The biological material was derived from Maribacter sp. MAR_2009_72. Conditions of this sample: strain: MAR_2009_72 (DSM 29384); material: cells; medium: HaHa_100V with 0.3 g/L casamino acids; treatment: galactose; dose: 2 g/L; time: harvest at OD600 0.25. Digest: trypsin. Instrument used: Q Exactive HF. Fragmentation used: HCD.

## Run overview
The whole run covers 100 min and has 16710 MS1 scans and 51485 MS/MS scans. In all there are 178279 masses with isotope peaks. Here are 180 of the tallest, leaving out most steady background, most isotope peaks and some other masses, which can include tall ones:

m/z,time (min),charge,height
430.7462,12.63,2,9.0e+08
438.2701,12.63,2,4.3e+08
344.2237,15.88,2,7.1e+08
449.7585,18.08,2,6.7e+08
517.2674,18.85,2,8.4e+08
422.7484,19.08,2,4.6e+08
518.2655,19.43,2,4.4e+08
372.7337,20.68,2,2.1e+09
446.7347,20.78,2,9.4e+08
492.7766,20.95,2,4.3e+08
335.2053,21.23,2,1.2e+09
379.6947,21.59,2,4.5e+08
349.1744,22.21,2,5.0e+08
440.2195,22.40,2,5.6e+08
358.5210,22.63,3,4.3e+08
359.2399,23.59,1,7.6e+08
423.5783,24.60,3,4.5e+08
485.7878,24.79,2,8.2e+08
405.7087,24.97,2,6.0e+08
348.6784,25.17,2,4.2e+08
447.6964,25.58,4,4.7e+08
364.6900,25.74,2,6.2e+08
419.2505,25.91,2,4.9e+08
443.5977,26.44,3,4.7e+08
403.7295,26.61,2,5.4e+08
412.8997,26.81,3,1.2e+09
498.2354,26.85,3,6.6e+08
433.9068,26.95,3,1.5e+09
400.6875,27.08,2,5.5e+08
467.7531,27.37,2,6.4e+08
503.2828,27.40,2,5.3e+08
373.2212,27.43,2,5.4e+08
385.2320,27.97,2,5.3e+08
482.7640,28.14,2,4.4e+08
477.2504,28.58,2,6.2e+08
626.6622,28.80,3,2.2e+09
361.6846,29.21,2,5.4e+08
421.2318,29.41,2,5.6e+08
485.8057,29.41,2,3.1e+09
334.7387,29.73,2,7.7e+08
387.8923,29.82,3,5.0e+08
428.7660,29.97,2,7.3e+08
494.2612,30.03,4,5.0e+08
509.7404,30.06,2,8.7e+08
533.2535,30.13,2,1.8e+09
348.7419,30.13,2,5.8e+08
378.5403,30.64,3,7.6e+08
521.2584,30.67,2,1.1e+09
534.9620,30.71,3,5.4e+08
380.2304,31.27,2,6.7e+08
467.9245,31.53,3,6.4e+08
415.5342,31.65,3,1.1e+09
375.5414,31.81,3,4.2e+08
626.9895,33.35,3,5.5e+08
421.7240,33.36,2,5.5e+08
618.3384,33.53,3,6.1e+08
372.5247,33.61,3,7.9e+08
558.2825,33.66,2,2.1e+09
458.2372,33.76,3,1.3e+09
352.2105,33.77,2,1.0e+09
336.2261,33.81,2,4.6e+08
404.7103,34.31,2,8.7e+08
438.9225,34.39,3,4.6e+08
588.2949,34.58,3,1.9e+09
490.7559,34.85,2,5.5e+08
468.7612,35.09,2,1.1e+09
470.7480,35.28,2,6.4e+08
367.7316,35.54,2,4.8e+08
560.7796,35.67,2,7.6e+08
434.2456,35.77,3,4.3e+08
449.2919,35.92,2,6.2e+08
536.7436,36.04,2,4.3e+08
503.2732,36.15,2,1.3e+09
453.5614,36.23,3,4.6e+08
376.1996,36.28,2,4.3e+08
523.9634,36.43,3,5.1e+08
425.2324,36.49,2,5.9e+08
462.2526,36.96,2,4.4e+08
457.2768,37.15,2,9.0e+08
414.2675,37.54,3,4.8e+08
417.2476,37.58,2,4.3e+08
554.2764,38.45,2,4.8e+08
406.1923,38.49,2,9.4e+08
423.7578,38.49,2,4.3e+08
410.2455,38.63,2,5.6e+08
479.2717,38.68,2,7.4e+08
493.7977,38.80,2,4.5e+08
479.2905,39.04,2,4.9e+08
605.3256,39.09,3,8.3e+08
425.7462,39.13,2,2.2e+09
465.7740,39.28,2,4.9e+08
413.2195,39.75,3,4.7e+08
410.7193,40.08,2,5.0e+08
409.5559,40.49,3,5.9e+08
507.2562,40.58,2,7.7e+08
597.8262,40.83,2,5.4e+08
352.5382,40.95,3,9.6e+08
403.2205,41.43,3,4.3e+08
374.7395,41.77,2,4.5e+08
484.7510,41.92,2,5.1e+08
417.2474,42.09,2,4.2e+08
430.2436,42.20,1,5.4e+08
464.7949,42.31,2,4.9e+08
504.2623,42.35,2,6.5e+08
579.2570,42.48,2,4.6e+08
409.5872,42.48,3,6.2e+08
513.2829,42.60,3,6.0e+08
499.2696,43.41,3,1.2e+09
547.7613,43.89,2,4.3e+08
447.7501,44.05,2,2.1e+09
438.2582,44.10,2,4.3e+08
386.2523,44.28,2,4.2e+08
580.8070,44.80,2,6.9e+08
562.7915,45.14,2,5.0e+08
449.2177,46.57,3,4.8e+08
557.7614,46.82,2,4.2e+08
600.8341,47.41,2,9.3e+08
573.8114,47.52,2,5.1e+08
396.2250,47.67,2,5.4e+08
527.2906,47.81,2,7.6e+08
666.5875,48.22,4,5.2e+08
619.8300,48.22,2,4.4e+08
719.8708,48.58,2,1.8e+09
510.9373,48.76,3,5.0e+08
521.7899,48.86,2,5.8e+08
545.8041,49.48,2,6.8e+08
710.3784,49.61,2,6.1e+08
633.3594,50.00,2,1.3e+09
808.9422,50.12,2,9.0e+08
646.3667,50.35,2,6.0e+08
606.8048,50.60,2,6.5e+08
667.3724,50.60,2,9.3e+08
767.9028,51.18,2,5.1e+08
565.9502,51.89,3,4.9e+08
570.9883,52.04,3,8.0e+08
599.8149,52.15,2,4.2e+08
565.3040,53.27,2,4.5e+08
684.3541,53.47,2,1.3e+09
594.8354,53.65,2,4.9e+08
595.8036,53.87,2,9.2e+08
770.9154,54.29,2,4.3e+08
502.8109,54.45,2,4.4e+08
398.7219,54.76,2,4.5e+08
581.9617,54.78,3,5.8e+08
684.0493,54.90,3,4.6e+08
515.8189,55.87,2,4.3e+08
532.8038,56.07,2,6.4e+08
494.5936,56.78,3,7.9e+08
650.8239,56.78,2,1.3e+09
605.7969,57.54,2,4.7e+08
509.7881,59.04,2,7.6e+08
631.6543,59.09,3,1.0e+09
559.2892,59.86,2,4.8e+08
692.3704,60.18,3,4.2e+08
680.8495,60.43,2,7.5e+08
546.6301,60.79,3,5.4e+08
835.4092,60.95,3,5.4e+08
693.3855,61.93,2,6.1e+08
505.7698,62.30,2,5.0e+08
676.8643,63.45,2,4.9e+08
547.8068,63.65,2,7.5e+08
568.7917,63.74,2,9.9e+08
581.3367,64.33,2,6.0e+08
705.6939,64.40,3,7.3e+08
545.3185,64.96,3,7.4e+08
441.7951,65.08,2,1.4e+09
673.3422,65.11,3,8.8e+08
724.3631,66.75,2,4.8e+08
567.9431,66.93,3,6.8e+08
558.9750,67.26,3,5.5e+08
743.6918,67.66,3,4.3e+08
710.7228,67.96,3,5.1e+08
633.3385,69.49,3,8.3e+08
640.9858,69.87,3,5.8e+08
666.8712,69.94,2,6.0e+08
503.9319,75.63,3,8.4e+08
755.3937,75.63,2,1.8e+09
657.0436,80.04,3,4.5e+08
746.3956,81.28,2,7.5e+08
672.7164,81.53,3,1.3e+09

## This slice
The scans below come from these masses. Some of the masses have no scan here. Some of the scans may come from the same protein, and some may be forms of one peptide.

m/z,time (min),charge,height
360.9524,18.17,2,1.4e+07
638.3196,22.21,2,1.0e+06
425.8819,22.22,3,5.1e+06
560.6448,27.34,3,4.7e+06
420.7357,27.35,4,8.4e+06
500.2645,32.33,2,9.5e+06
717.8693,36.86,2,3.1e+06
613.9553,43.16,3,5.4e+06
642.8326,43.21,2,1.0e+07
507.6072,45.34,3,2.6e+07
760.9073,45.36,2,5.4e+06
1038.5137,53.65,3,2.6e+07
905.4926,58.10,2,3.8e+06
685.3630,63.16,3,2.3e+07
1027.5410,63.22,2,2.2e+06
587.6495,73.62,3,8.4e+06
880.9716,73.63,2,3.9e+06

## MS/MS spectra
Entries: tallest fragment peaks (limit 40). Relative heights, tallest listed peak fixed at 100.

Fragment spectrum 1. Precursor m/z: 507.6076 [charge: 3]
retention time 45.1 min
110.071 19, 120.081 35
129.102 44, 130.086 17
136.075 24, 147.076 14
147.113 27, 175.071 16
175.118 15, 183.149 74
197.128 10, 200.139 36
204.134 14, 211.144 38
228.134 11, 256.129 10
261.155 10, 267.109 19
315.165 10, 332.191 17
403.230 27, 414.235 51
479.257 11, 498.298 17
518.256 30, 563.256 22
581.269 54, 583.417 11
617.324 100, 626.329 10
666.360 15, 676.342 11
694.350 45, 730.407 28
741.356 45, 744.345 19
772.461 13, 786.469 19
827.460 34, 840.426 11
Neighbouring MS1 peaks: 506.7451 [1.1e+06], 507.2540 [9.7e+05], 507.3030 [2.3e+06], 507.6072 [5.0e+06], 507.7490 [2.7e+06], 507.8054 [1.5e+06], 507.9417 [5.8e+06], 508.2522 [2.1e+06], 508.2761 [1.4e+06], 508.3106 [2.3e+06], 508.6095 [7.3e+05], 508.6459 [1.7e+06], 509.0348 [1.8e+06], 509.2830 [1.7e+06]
Annotation: 147.113 y1 | 204.134 y2 | 332.191 y3 | 403.230 y4 | 518.256 y5 | 617.324 y6 | 730.407 y7 | 827.460 y8 | 414.235 y8 2+ | 267.109 b2 | 581.269 b6 | 694.350 b7 | 129.102 y1-H2O | 130.086 y1-NH3 | 315.165 y3-NH3 | 563.256 b6-H2O | 676.342 b7-H2O | 666.360 a7 | 183.149 int(IP-CO) | 211.144 int(IP) | 228.134 int(IGG) | 110.071 imm H
Best match: EHSIGGIPIVDAQGK
Probability: 99%

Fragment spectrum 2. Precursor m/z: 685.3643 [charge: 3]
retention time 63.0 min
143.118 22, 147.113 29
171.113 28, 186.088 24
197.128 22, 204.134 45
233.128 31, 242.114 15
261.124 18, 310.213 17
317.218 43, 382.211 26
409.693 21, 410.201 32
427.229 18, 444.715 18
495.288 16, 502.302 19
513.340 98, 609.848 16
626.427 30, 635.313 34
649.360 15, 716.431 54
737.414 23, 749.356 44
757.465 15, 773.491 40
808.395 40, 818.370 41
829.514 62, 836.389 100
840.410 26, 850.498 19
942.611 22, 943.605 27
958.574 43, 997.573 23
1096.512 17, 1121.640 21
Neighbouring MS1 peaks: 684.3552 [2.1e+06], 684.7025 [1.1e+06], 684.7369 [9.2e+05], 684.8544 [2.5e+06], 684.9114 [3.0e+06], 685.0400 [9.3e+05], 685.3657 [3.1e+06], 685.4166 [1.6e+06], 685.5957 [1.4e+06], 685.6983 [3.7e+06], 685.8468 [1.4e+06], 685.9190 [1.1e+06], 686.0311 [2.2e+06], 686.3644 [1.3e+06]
Annotation: 147.113 y1 | 204.134 y2 | 317.218 y3 | 513.340 y5 | 626.427 y6 | 773.491 y7 | 958.574 y9 | 1121.640 y10 | 609.848 y11 2+ | 635.313 b5 | 749.356 b6 | 836.389 b7 | 1096.512 b9 | 818.370 b7-H2O | 409.693 b7-H2O 2+ | 808.395 a7 | 143.118 int(LG-CO) | 171.113 int(LG) | 186.088 int(GQ) | 197.128 int(PV) | 233.128 int(PY-CO) | 261.124 int(PY) | 310.213 int(LPV)
Best match: RLSYDNSPYGQFLPVLGK
Probability: 99%

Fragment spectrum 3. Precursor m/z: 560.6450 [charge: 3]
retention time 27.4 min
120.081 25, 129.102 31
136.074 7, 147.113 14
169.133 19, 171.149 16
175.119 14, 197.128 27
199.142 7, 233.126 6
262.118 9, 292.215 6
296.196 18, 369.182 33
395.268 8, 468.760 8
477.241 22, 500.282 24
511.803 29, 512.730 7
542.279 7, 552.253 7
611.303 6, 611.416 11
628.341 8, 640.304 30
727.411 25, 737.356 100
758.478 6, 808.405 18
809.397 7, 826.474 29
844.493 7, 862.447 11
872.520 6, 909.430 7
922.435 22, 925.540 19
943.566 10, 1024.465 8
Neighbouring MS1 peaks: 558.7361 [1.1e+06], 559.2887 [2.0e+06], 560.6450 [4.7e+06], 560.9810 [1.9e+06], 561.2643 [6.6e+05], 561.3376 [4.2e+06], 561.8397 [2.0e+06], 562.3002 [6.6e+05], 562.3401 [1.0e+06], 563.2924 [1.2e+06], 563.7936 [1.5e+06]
Annotation: 175.119 y1 | 477.241 y4 | 640.304 y5 | 737.356 y6 | 369.182 y6 2+ | 922.435 y8 | 129.102 b2 2+ | 943.566 b9 | 171.149 int(VV-CO) | 199.142 int(VV) | 262.118 int(FN) | 120.081 imm F | 136.074 imm Y
Best match: KKGVVVFNAPYSNTR
Probability: 99%
Likely also present: VPVVVQPGQAK/2 at m/z 561.34, with 147.113 y1 | 197.128 b2 | 296.196 b3 | 395.268 b4 | 500.282 y5 | 628.341 y6 | 727.411 y7 | 826.474 y8 | 925.540 y9

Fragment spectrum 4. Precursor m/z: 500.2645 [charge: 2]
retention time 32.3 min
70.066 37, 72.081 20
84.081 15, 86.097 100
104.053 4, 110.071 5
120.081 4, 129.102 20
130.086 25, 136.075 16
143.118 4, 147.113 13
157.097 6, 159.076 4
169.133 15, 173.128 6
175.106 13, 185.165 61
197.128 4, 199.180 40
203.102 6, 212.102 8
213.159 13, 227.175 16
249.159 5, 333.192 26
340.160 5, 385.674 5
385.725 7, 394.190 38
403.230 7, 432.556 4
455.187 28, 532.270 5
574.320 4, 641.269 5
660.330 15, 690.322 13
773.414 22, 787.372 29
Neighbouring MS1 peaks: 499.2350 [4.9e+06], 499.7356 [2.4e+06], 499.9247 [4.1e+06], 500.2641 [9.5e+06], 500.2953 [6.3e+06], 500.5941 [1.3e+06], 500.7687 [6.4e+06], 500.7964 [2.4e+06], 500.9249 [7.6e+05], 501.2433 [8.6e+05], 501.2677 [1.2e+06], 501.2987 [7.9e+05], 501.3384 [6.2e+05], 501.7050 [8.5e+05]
Annotation: 147.113 y1 | 333.192 y2 | 690.322 y5 | 787.372 y6 | 394.190 y6 2+ | 213.159 b2 | 129.102 y1-H2O | 130.086 y1-NH3 | 385.674 y6-NH3 2+ | 185.165 a2 | 169.133 int(VP-CO) | 197.128 int(VP) | 212.102 int(PN) | 340.160 int(PNQ) | 455.187 int(PNQD) | 641.269 int(PNQDW) | 70.066 imm P | 72.081 imm V | 84.081 imm K-NH3 | 86.097 imm L/I
Best match: LVPNQDWK
Probability: 98%

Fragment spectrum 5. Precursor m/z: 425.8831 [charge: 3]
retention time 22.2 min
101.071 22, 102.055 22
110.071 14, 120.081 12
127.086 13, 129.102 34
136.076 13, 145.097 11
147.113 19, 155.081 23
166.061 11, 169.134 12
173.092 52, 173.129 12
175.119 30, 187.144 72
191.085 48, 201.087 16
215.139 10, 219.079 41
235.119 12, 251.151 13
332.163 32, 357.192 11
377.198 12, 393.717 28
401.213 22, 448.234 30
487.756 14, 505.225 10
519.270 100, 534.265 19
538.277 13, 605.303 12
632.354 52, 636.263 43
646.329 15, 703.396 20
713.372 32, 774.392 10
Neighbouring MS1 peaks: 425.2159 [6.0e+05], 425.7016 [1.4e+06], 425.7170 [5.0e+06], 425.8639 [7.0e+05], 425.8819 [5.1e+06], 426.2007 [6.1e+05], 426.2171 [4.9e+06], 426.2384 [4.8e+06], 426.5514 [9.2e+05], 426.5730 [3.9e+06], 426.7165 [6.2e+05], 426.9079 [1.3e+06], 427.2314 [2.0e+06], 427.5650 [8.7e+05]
Annotation: 147.113 y1 | 646.329 y5 | 774.392 y6 | 487.756 y8 2+ | 538.277 y9 2+ | 201.087 b2 | 129.102 y1-H2O | 173.092 a2 | 101.071 imm Q | 102.055 imm E | 110.071 imm H | 120.081 imm F
Best match: AETSIQHQFSK
Probability: 99%

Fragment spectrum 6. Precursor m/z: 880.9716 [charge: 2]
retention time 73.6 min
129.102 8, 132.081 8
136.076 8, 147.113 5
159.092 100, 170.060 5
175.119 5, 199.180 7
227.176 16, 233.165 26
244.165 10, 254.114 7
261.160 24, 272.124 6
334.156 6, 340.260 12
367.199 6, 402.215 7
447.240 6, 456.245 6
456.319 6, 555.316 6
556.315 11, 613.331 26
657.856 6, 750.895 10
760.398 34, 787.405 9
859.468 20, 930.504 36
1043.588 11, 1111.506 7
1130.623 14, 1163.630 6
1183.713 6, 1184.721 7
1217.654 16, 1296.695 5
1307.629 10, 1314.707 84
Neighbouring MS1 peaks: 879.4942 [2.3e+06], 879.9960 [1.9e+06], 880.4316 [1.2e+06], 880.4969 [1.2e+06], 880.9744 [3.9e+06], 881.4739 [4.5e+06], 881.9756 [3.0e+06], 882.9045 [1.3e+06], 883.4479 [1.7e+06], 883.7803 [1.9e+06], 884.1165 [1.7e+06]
Annotation: 147.113 y1 | 244.165 y2 | 556.315 y5 | 613.331 y6 | 760.398 y7 | 859.468 y8 | 930.504 y9 | 1043.588 y10 | 1130.623 y11 | 1217.654 y12 | 1314.707 y13 | 657.856 y13 2+ | 750.895 y14 2+ | 261.160 b2 | 447.240 b3 | 129.102 y1-H2O | 1296.695 y13-H2O | 233.165 a2 | 254.114 int(PSS-H2O) | 272.124 int(PSS) | 334.156 int(FW) | 456.245 int(PSSIA) | 555.316 int(PSSIAV) | 159.092 imm W
Best match: IFWPSSIAVFGPNTPK
Probability: 99%

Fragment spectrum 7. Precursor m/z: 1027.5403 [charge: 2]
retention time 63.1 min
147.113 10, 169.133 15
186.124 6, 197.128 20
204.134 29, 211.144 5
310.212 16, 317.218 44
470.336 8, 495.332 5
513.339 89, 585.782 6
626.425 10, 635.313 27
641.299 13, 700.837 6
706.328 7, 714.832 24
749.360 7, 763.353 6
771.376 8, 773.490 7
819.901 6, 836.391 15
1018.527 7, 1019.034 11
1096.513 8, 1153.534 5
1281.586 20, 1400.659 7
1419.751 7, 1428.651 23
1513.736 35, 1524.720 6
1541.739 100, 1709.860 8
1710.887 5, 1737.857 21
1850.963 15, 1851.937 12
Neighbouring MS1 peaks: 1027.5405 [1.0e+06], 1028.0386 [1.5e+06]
The same neutral mass as scan 2, at another charge and at about the same time. Shared peaks include scan 2's b7, b9, y1, y2, y3, y5, y6 and y7.
Annotation: 147.113 y1 | 204.134 y2 | 317.218 y3 | 513.339 y5 | 626.425 y6 | 773.490 y7 | 1419.751 y13 | 635.313 b5 | 749.360 b6 | 836.391 b7 | 1096.513 b9 | 1153.534 b10 | 1281.586 b11 | 641.299 b11 2+ | 1428.651 b12 | 714.832 b12 2+ | 1541.739 b13 | 771.376 b13 2+ | 819.901 b14 2+ | 1737.857 b15 | 1850.963 b16 | 186.124 y2-H2O | 706.328 b12-NH3 2+ | 1524.720 b13-NH3 | 1400.659 a12 | 1513.736 a13 | 1709.860 a15 | 1018.527 precursor-H2O 2+ | 1019.034 precursor-NH3 2+ | 169.133 int(PV-CO) | 197.128 int(PV) | 211.144 int(LP) | 310.212 int(LPV)
Best match: RLSYDNSPYGQFLPVLGK
Probability: 99%

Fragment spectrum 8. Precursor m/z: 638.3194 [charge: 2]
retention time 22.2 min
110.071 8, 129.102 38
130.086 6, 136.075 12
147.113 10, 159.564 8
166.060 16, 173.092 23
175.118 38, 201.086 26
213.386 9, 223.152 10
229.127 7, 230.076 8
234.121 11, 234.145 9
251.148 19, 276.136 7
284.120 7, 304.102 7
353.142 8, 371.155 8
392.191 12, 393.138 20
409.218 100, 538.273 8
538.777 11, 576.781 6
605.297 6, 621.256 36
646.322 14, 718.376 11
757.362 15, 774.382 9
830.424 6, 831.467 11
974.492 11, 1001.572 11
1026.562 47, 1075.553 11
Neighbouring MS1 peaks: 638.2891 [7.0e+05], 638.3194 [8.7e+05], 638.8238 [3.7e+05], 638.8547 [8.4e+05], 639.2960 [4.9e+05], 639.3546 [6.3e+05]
The same neutral mass as scan 5, in a different charge state and at about the same time. The peaks in common include that scan's b2, y1, y5, y6 and y9 2+.
Annotation: 147.113 y1 | 234.145 y2 | 646.322 y5 | 774.382 y6 | 974.492 y8 | 1075.553 y9 | 538.273 y9 2+ | 201.086 b2 | 129.102 y1-H2O | 130.086 y1-NH3 | 757.362 y6-NH3 | 284.120 b3-H2O | 371.155 b4-H2O | 173.092 a2 | 110.071 imm H
Best match: AETSIQHQFSK
Probability: 99%

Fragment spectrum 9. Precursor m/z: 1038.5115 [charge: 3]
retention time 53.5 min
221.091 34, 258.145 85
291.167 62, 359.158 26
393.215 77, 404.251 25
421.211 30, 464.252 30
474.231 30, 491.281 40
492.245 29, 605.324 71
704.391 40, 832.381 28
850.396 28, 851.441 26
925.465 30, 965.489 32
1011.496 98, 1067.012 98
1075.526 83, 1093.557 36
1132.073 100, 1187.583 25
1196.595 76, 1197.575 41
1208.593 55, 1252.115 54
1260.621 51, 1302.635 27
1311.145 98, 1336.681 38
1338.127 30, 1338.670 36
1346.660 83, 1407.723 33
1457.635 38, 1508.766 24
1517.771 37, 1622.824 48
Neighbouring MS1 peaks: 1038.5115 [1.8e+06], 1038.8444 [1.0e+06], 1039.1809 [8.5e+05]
Annotation: 291.167 y3 | 404.251 y4 | 491.281 y5 | 605.324 y6 | 704.391 y7 | 1093.557 y10 | 1208.593 y11 | 1336.681 y12 | 1407.723 y13 | 1508.766 y14 | 1622.824 y15 | 925.465 y17 2+ | 1011.496 y19 2+ | 1075.526 y20 2+ | 1132.073 y21 2+ | 1196.595 y22 2+ | 1260.621 y23 2+ | 1311.145 y24 2+ | 1346.660 y25 2+ | 258.145 b3 | 421.211 b4 | 492.245 b5 | 850.396 b8 | 1067.012 y20-NH3 2+ | 1187.583 y22-H2O 2+ | 1252.115 y23-NH3 2+ | 474.231 b5-H2O | 832.381 b8-H2O | 1302.635 b24-H2O 2+ | 393.215 a4 | 464.252 a5 | 221.091 int(GY) | 359.158 int(TQE)
Best match: SLGYATQEIQGDQVNTAKDQNFVNSLSGK selected as M+1
Probability: 99%

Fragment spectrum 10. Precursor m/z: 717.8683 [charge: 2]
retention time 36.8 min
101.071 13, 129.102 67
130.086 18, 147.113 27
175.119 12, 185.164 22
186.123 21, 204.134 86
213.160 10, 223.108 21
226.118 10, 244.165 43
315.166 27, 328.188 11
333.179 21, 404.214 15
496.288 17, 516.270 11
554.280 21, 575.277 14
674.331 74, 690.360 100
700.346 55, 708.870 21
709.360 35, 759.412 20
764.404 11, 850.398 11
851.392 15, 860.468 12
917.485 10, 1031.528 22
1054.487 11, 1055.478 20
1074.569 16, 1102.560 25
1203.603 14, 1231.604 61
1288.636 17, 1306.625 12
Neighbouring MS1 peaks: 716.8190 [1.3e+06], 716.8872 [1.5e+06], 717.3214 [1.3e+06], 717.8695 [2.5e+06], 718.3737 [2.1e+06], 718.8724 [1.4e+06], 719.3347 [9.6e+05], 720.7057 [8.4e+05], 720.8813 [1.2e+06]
Annotation: 147.113 y1 | 204.134 y2 | 333.179 y3 | 404.214 y4 | 575.277 y6 | 554.280 y10 2+ | 213.160 b2 | 328.188 b3 | 759.412 b6 | 860.468 b7 | 917.485 b8 | 1031.528 b9 | 516.270 b9 2+ | 1102.560 b10 | 1231.604 b11 | 1288.636 b12 | 129.102 y1-H2O | 130.086 y1-NH3 | 186.123 y2-H2O | 315.166 y3-H2O | 185.164 a2 | 1074.569 a10 | 708.870 precursor-H2O 2+ | 709.360 precursor-NH3 2+ | 101.071 imm Q
Best match: VIDRFQTGNAEGK
Probability: 99%

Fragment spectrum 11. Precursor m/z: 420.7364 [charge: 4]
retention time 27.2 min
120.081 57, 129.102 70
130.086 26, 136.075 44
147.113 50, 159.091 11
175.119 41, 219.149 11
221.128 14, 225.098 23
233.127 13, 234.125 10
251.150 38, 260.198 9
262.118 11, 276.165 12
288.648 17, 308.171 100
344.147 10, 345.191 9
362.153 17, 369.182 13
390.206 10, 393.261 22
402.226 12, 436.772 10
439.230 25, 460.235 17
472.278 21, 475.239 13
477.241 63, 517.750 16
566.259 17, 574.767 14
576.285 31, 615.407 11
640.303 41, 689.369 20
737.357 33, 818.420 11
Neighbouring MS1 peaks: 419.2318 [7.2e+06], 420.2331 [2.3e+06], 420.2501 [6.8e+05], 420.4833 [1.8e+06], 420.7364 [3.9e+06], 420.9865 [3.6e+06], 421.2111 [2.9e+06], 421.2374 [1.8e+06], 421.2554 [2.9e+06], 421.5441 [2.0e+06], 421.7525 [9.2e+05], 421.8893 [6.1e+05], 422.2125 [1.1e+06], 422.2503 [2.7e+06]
Same neutral mass as scan 3, at another charge and at about the same time. Recurring here: that scan's b2 2+, y1, y4, y5, y6 and y6 2+.
Annotation: 175.119 y1 | 276.165 y2 | 390.206 y3 | 477.241 y4 | 640.303 y5 | 737.357 y6 | 369.182 y6 2+ | 129.102 b2 2+ | 436.772 b8 2+ | 234.125 int(FN-CO) | 262.118 int(FN) | 120.081 imm F | 136.075 imm Y
Best match: KKGVVVFNAPYSNTR
Probability: 99%
Likely also present: SHHLITFNQKPIDK/4 at m/z 420.23, with 147.113 y1 | 225.098 b2 | 362.153 b3 | 472.278 y4 | 475.239 b4 | 689.369 b6

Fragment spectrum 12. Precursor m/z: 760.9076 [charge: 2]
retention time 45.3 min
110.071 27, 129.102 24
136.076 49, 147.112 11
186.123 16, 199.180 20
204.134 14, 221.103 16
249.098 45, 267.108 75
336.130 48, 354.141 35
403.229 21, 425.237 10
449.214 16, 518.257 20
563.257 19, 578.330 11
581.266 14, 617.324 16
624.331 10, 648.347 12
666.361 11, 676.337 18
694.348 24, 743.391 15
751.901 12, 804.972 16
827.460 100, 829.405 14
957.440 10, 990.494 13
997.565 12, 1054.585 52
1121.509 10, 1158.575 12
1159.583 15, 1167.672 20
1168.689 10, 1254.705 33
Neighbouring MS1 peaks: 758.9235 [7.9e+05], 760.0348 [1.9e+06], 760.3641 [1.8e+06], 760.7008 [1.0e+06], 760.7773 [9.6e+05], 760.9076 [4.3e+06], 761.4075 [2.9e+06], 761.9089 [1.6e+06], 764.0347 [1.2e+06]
The same neutral mass as scan 1, at another charge and at about the same time. The peaks in common include scan 1's b6, b7, y1, y2, y4, y5, y6 and y8.
Annotation: 147.112 y1 | 204.134 y2 | 403.229 y4 | 518.257 y5 | 617.324 y6 | 827.460 y8 | 997.565 y10 | 1054.585 y11 | 1167.672 y12 | 1254.705 y13 | 267.108 b2 | 354.141 b3 | 581.266 b6 | 694.348 b7 | 129.102 y1-H2O | 186.123 y2-H2O | 249.098 b2-H2O | 336.130 b3-H2O | 449.214 b4-H2O | 563.257 b6-H2O | 676.337 b7-H2O | 751.901 precursor-H2O 2+ | 425.237 int(PIVD) | 624.331 int(PIVDAQ) | 110.071 imm H
Best match: EHSIGGIPIVDAQGK
Probability: 99%

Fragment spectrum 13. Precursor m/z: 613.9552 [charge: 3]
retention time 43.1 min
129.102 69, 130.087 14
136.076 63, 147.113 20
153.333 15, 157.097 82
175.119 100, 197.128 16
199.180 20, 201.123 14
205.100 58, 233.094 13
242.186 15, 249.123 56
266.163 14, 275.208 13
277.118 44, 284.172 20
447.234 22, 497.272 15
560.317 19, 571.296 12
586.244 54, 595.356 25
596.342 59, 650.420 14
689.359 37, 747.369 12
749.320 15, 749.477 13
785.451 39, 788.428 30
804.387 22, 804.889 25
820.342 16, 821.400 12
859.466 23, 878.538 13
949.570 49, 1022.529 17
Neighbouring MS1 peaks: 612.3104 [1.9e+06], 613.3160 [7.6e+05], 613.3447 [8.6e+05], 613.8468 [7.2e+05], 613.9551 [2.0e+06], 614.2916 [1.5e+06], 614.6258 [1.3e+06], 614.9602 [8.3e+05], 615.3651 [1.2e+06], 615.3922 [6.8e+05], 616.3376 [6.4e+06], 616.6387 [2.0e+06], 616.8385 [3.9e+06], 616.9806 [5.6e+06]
Annotation: 147.113 y1 | 284.172 y2 | 447.234 y3 | 560.317 y4 | 689.359 y5 | 788.428 y6 | 859.466 y7 | 1022.529 y8 | 804.387 y15 2+ | 233.094 b2 | 129.102 y1-H2O | 130.087 y1-NH3 | 266.163 y2-H2O | 205.100 a2 | 136.076 imm Y | 804.889 y15 2+ isotope
Best match: TMPGGGTTDYAVEIYHK
Probability: 99%

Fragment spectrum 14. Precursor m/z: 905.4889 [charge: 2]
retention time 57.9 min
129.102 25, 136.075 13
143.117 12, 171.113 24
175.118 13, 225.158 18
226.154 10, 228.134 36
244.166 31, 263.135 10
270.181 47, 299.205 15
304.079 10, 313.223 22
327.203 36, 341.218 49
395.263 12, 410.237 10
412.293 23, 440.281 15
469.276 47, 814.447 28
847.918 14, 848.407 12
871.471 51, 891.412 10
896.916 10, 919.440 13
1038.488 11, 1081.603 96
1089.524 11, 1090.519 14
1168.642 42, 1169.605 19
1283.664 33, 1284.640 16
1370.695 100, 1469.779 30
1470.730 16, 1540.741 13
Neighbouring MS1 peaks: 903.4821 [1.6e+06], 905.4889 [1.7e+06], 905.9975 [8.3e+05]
Annotation: 244.166 y2 | 469.276 y4 | 814.447 y7 | 871.471 y8 | 1081.603 y10 | 1168.642 y11 | 1283.664 y12 | 1370.695 y13 | 171.113 b2 | 270.181 b3 | 341.218 b4 | 129.102 y1-H2O | 226.154 y2-H2O | 143.117 a2 | 313.223 a4 | 228.134 int(GVA) | 327.203 int(GVAV)
Best match: IGVAVSDSPIGPFTPQPK
Probability: 99%

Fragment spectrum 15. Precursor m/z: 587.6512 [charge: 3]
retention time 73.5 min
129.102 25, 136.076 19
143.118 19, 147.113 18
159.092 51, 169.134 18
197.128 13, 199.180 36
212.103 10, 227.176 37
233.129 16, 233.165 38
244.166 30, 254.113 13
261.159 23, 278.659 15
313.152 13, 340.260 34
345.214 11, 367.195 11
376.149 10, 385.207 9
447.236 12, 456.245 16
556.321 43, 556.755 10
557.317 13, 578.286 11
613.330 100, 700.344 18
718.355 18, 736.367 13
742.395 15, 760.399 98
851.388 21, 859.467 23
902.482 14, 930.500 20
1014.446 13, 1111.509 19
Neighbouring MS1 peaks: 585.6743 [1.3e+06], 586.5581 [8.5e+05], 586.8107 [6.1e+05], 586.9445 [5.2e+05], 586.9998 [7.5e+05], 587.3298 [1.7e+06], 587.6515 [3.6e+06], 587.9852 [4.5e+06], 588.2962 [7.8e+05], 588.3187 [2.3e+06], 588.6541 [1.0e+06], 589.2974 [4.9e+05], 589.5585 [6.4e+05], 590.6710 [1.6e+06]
Same neutral mass as scan 6, in a different charge state and at about the same time. Recurring here: that scan's b2, b3, y1, y2, y6, y7, y8 and y9.
Annotation: 147.113 y1 | 244.166 y2 | 345.214 y3 | 278.659 y5 2+ | 613.330 y6 | 760.399 y7 | 859.467 y8 | 930.500 y9 | 261.159 b2 | 447.236 b3 | 718.355 b6 | 902.482 b8 | 129.102 y1-H2O | 742.395 y7-H2O | 700.344 b6-H2O | 233.165 a2 | 212.103 int(PN) | 313.152 int(PNT) | 385.207 int(PSSI) | 456.245 int(PSSIA) | 159.092 imm W
Best match: IFWPSSIAVFGPNTPK
Probability: 99%
Likely also present: IILIPVPYDGTSTWGK/3 at m/z 587.33, with 227.176 b2 | 340.260 b3 | 736.367 y7 | 851.388 y8 | 1014.446 y9 | 1111.509 y10

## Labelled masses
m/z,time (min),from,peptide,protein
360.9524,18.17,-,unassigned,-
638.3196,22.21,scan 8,AETSIQHQFSK,-
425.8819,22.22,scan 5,AETSIQHQFSK,-
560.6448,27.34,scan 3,KKGVVVFNAPYSNTR,-
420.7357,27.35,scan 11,KKGVVVFNAPYSNTR,-
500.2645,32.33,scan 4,LVPNQDWK,-
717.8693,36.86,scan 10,VIDRFQTGNAEGK,-
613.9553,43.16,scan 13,TMPGGGTTDYAVEIYHK,Nucleoside-diphosphate-sugar epimerase (A0A1H4LX11)
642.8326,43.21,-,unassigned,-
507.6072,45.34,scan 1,EHSIGGIPIVDAQGK,-
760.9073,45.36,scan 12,EHSIGGIPIVDAQGK,-
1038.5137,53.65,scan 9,SLGYATQEIQGDQVNTAKDQNFVNSLSGK selected as M+1,-
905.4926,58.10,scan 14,IGVAVSDSPIGPFTPQPK,-
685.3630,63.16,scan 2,RLSYDNSPYGQFLPVLGK,-
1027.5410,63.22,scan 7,RLSYDNSPYGQFLPVLGK,-
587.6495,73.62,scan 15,IFWPSSIAVFGPNTPK,Nucleoside-diphosphate-sugar epimerase (A0A1H4LX11)
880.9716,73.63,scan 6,IFWPSSIAVFGPNTPK,Nucleoside-diphosphate-sugar epimerase (A0A1H4LX11)

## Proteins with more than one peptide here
- Scans 6, 13 and 15: 2 peptides of Nucleoside-diphosphate-sugar epimerase (SAMN05192540_1447, A0A1H4LX11, Maribacter dokdonensis). These scans cover residues 113-128 and 178-194 of its 315 residues.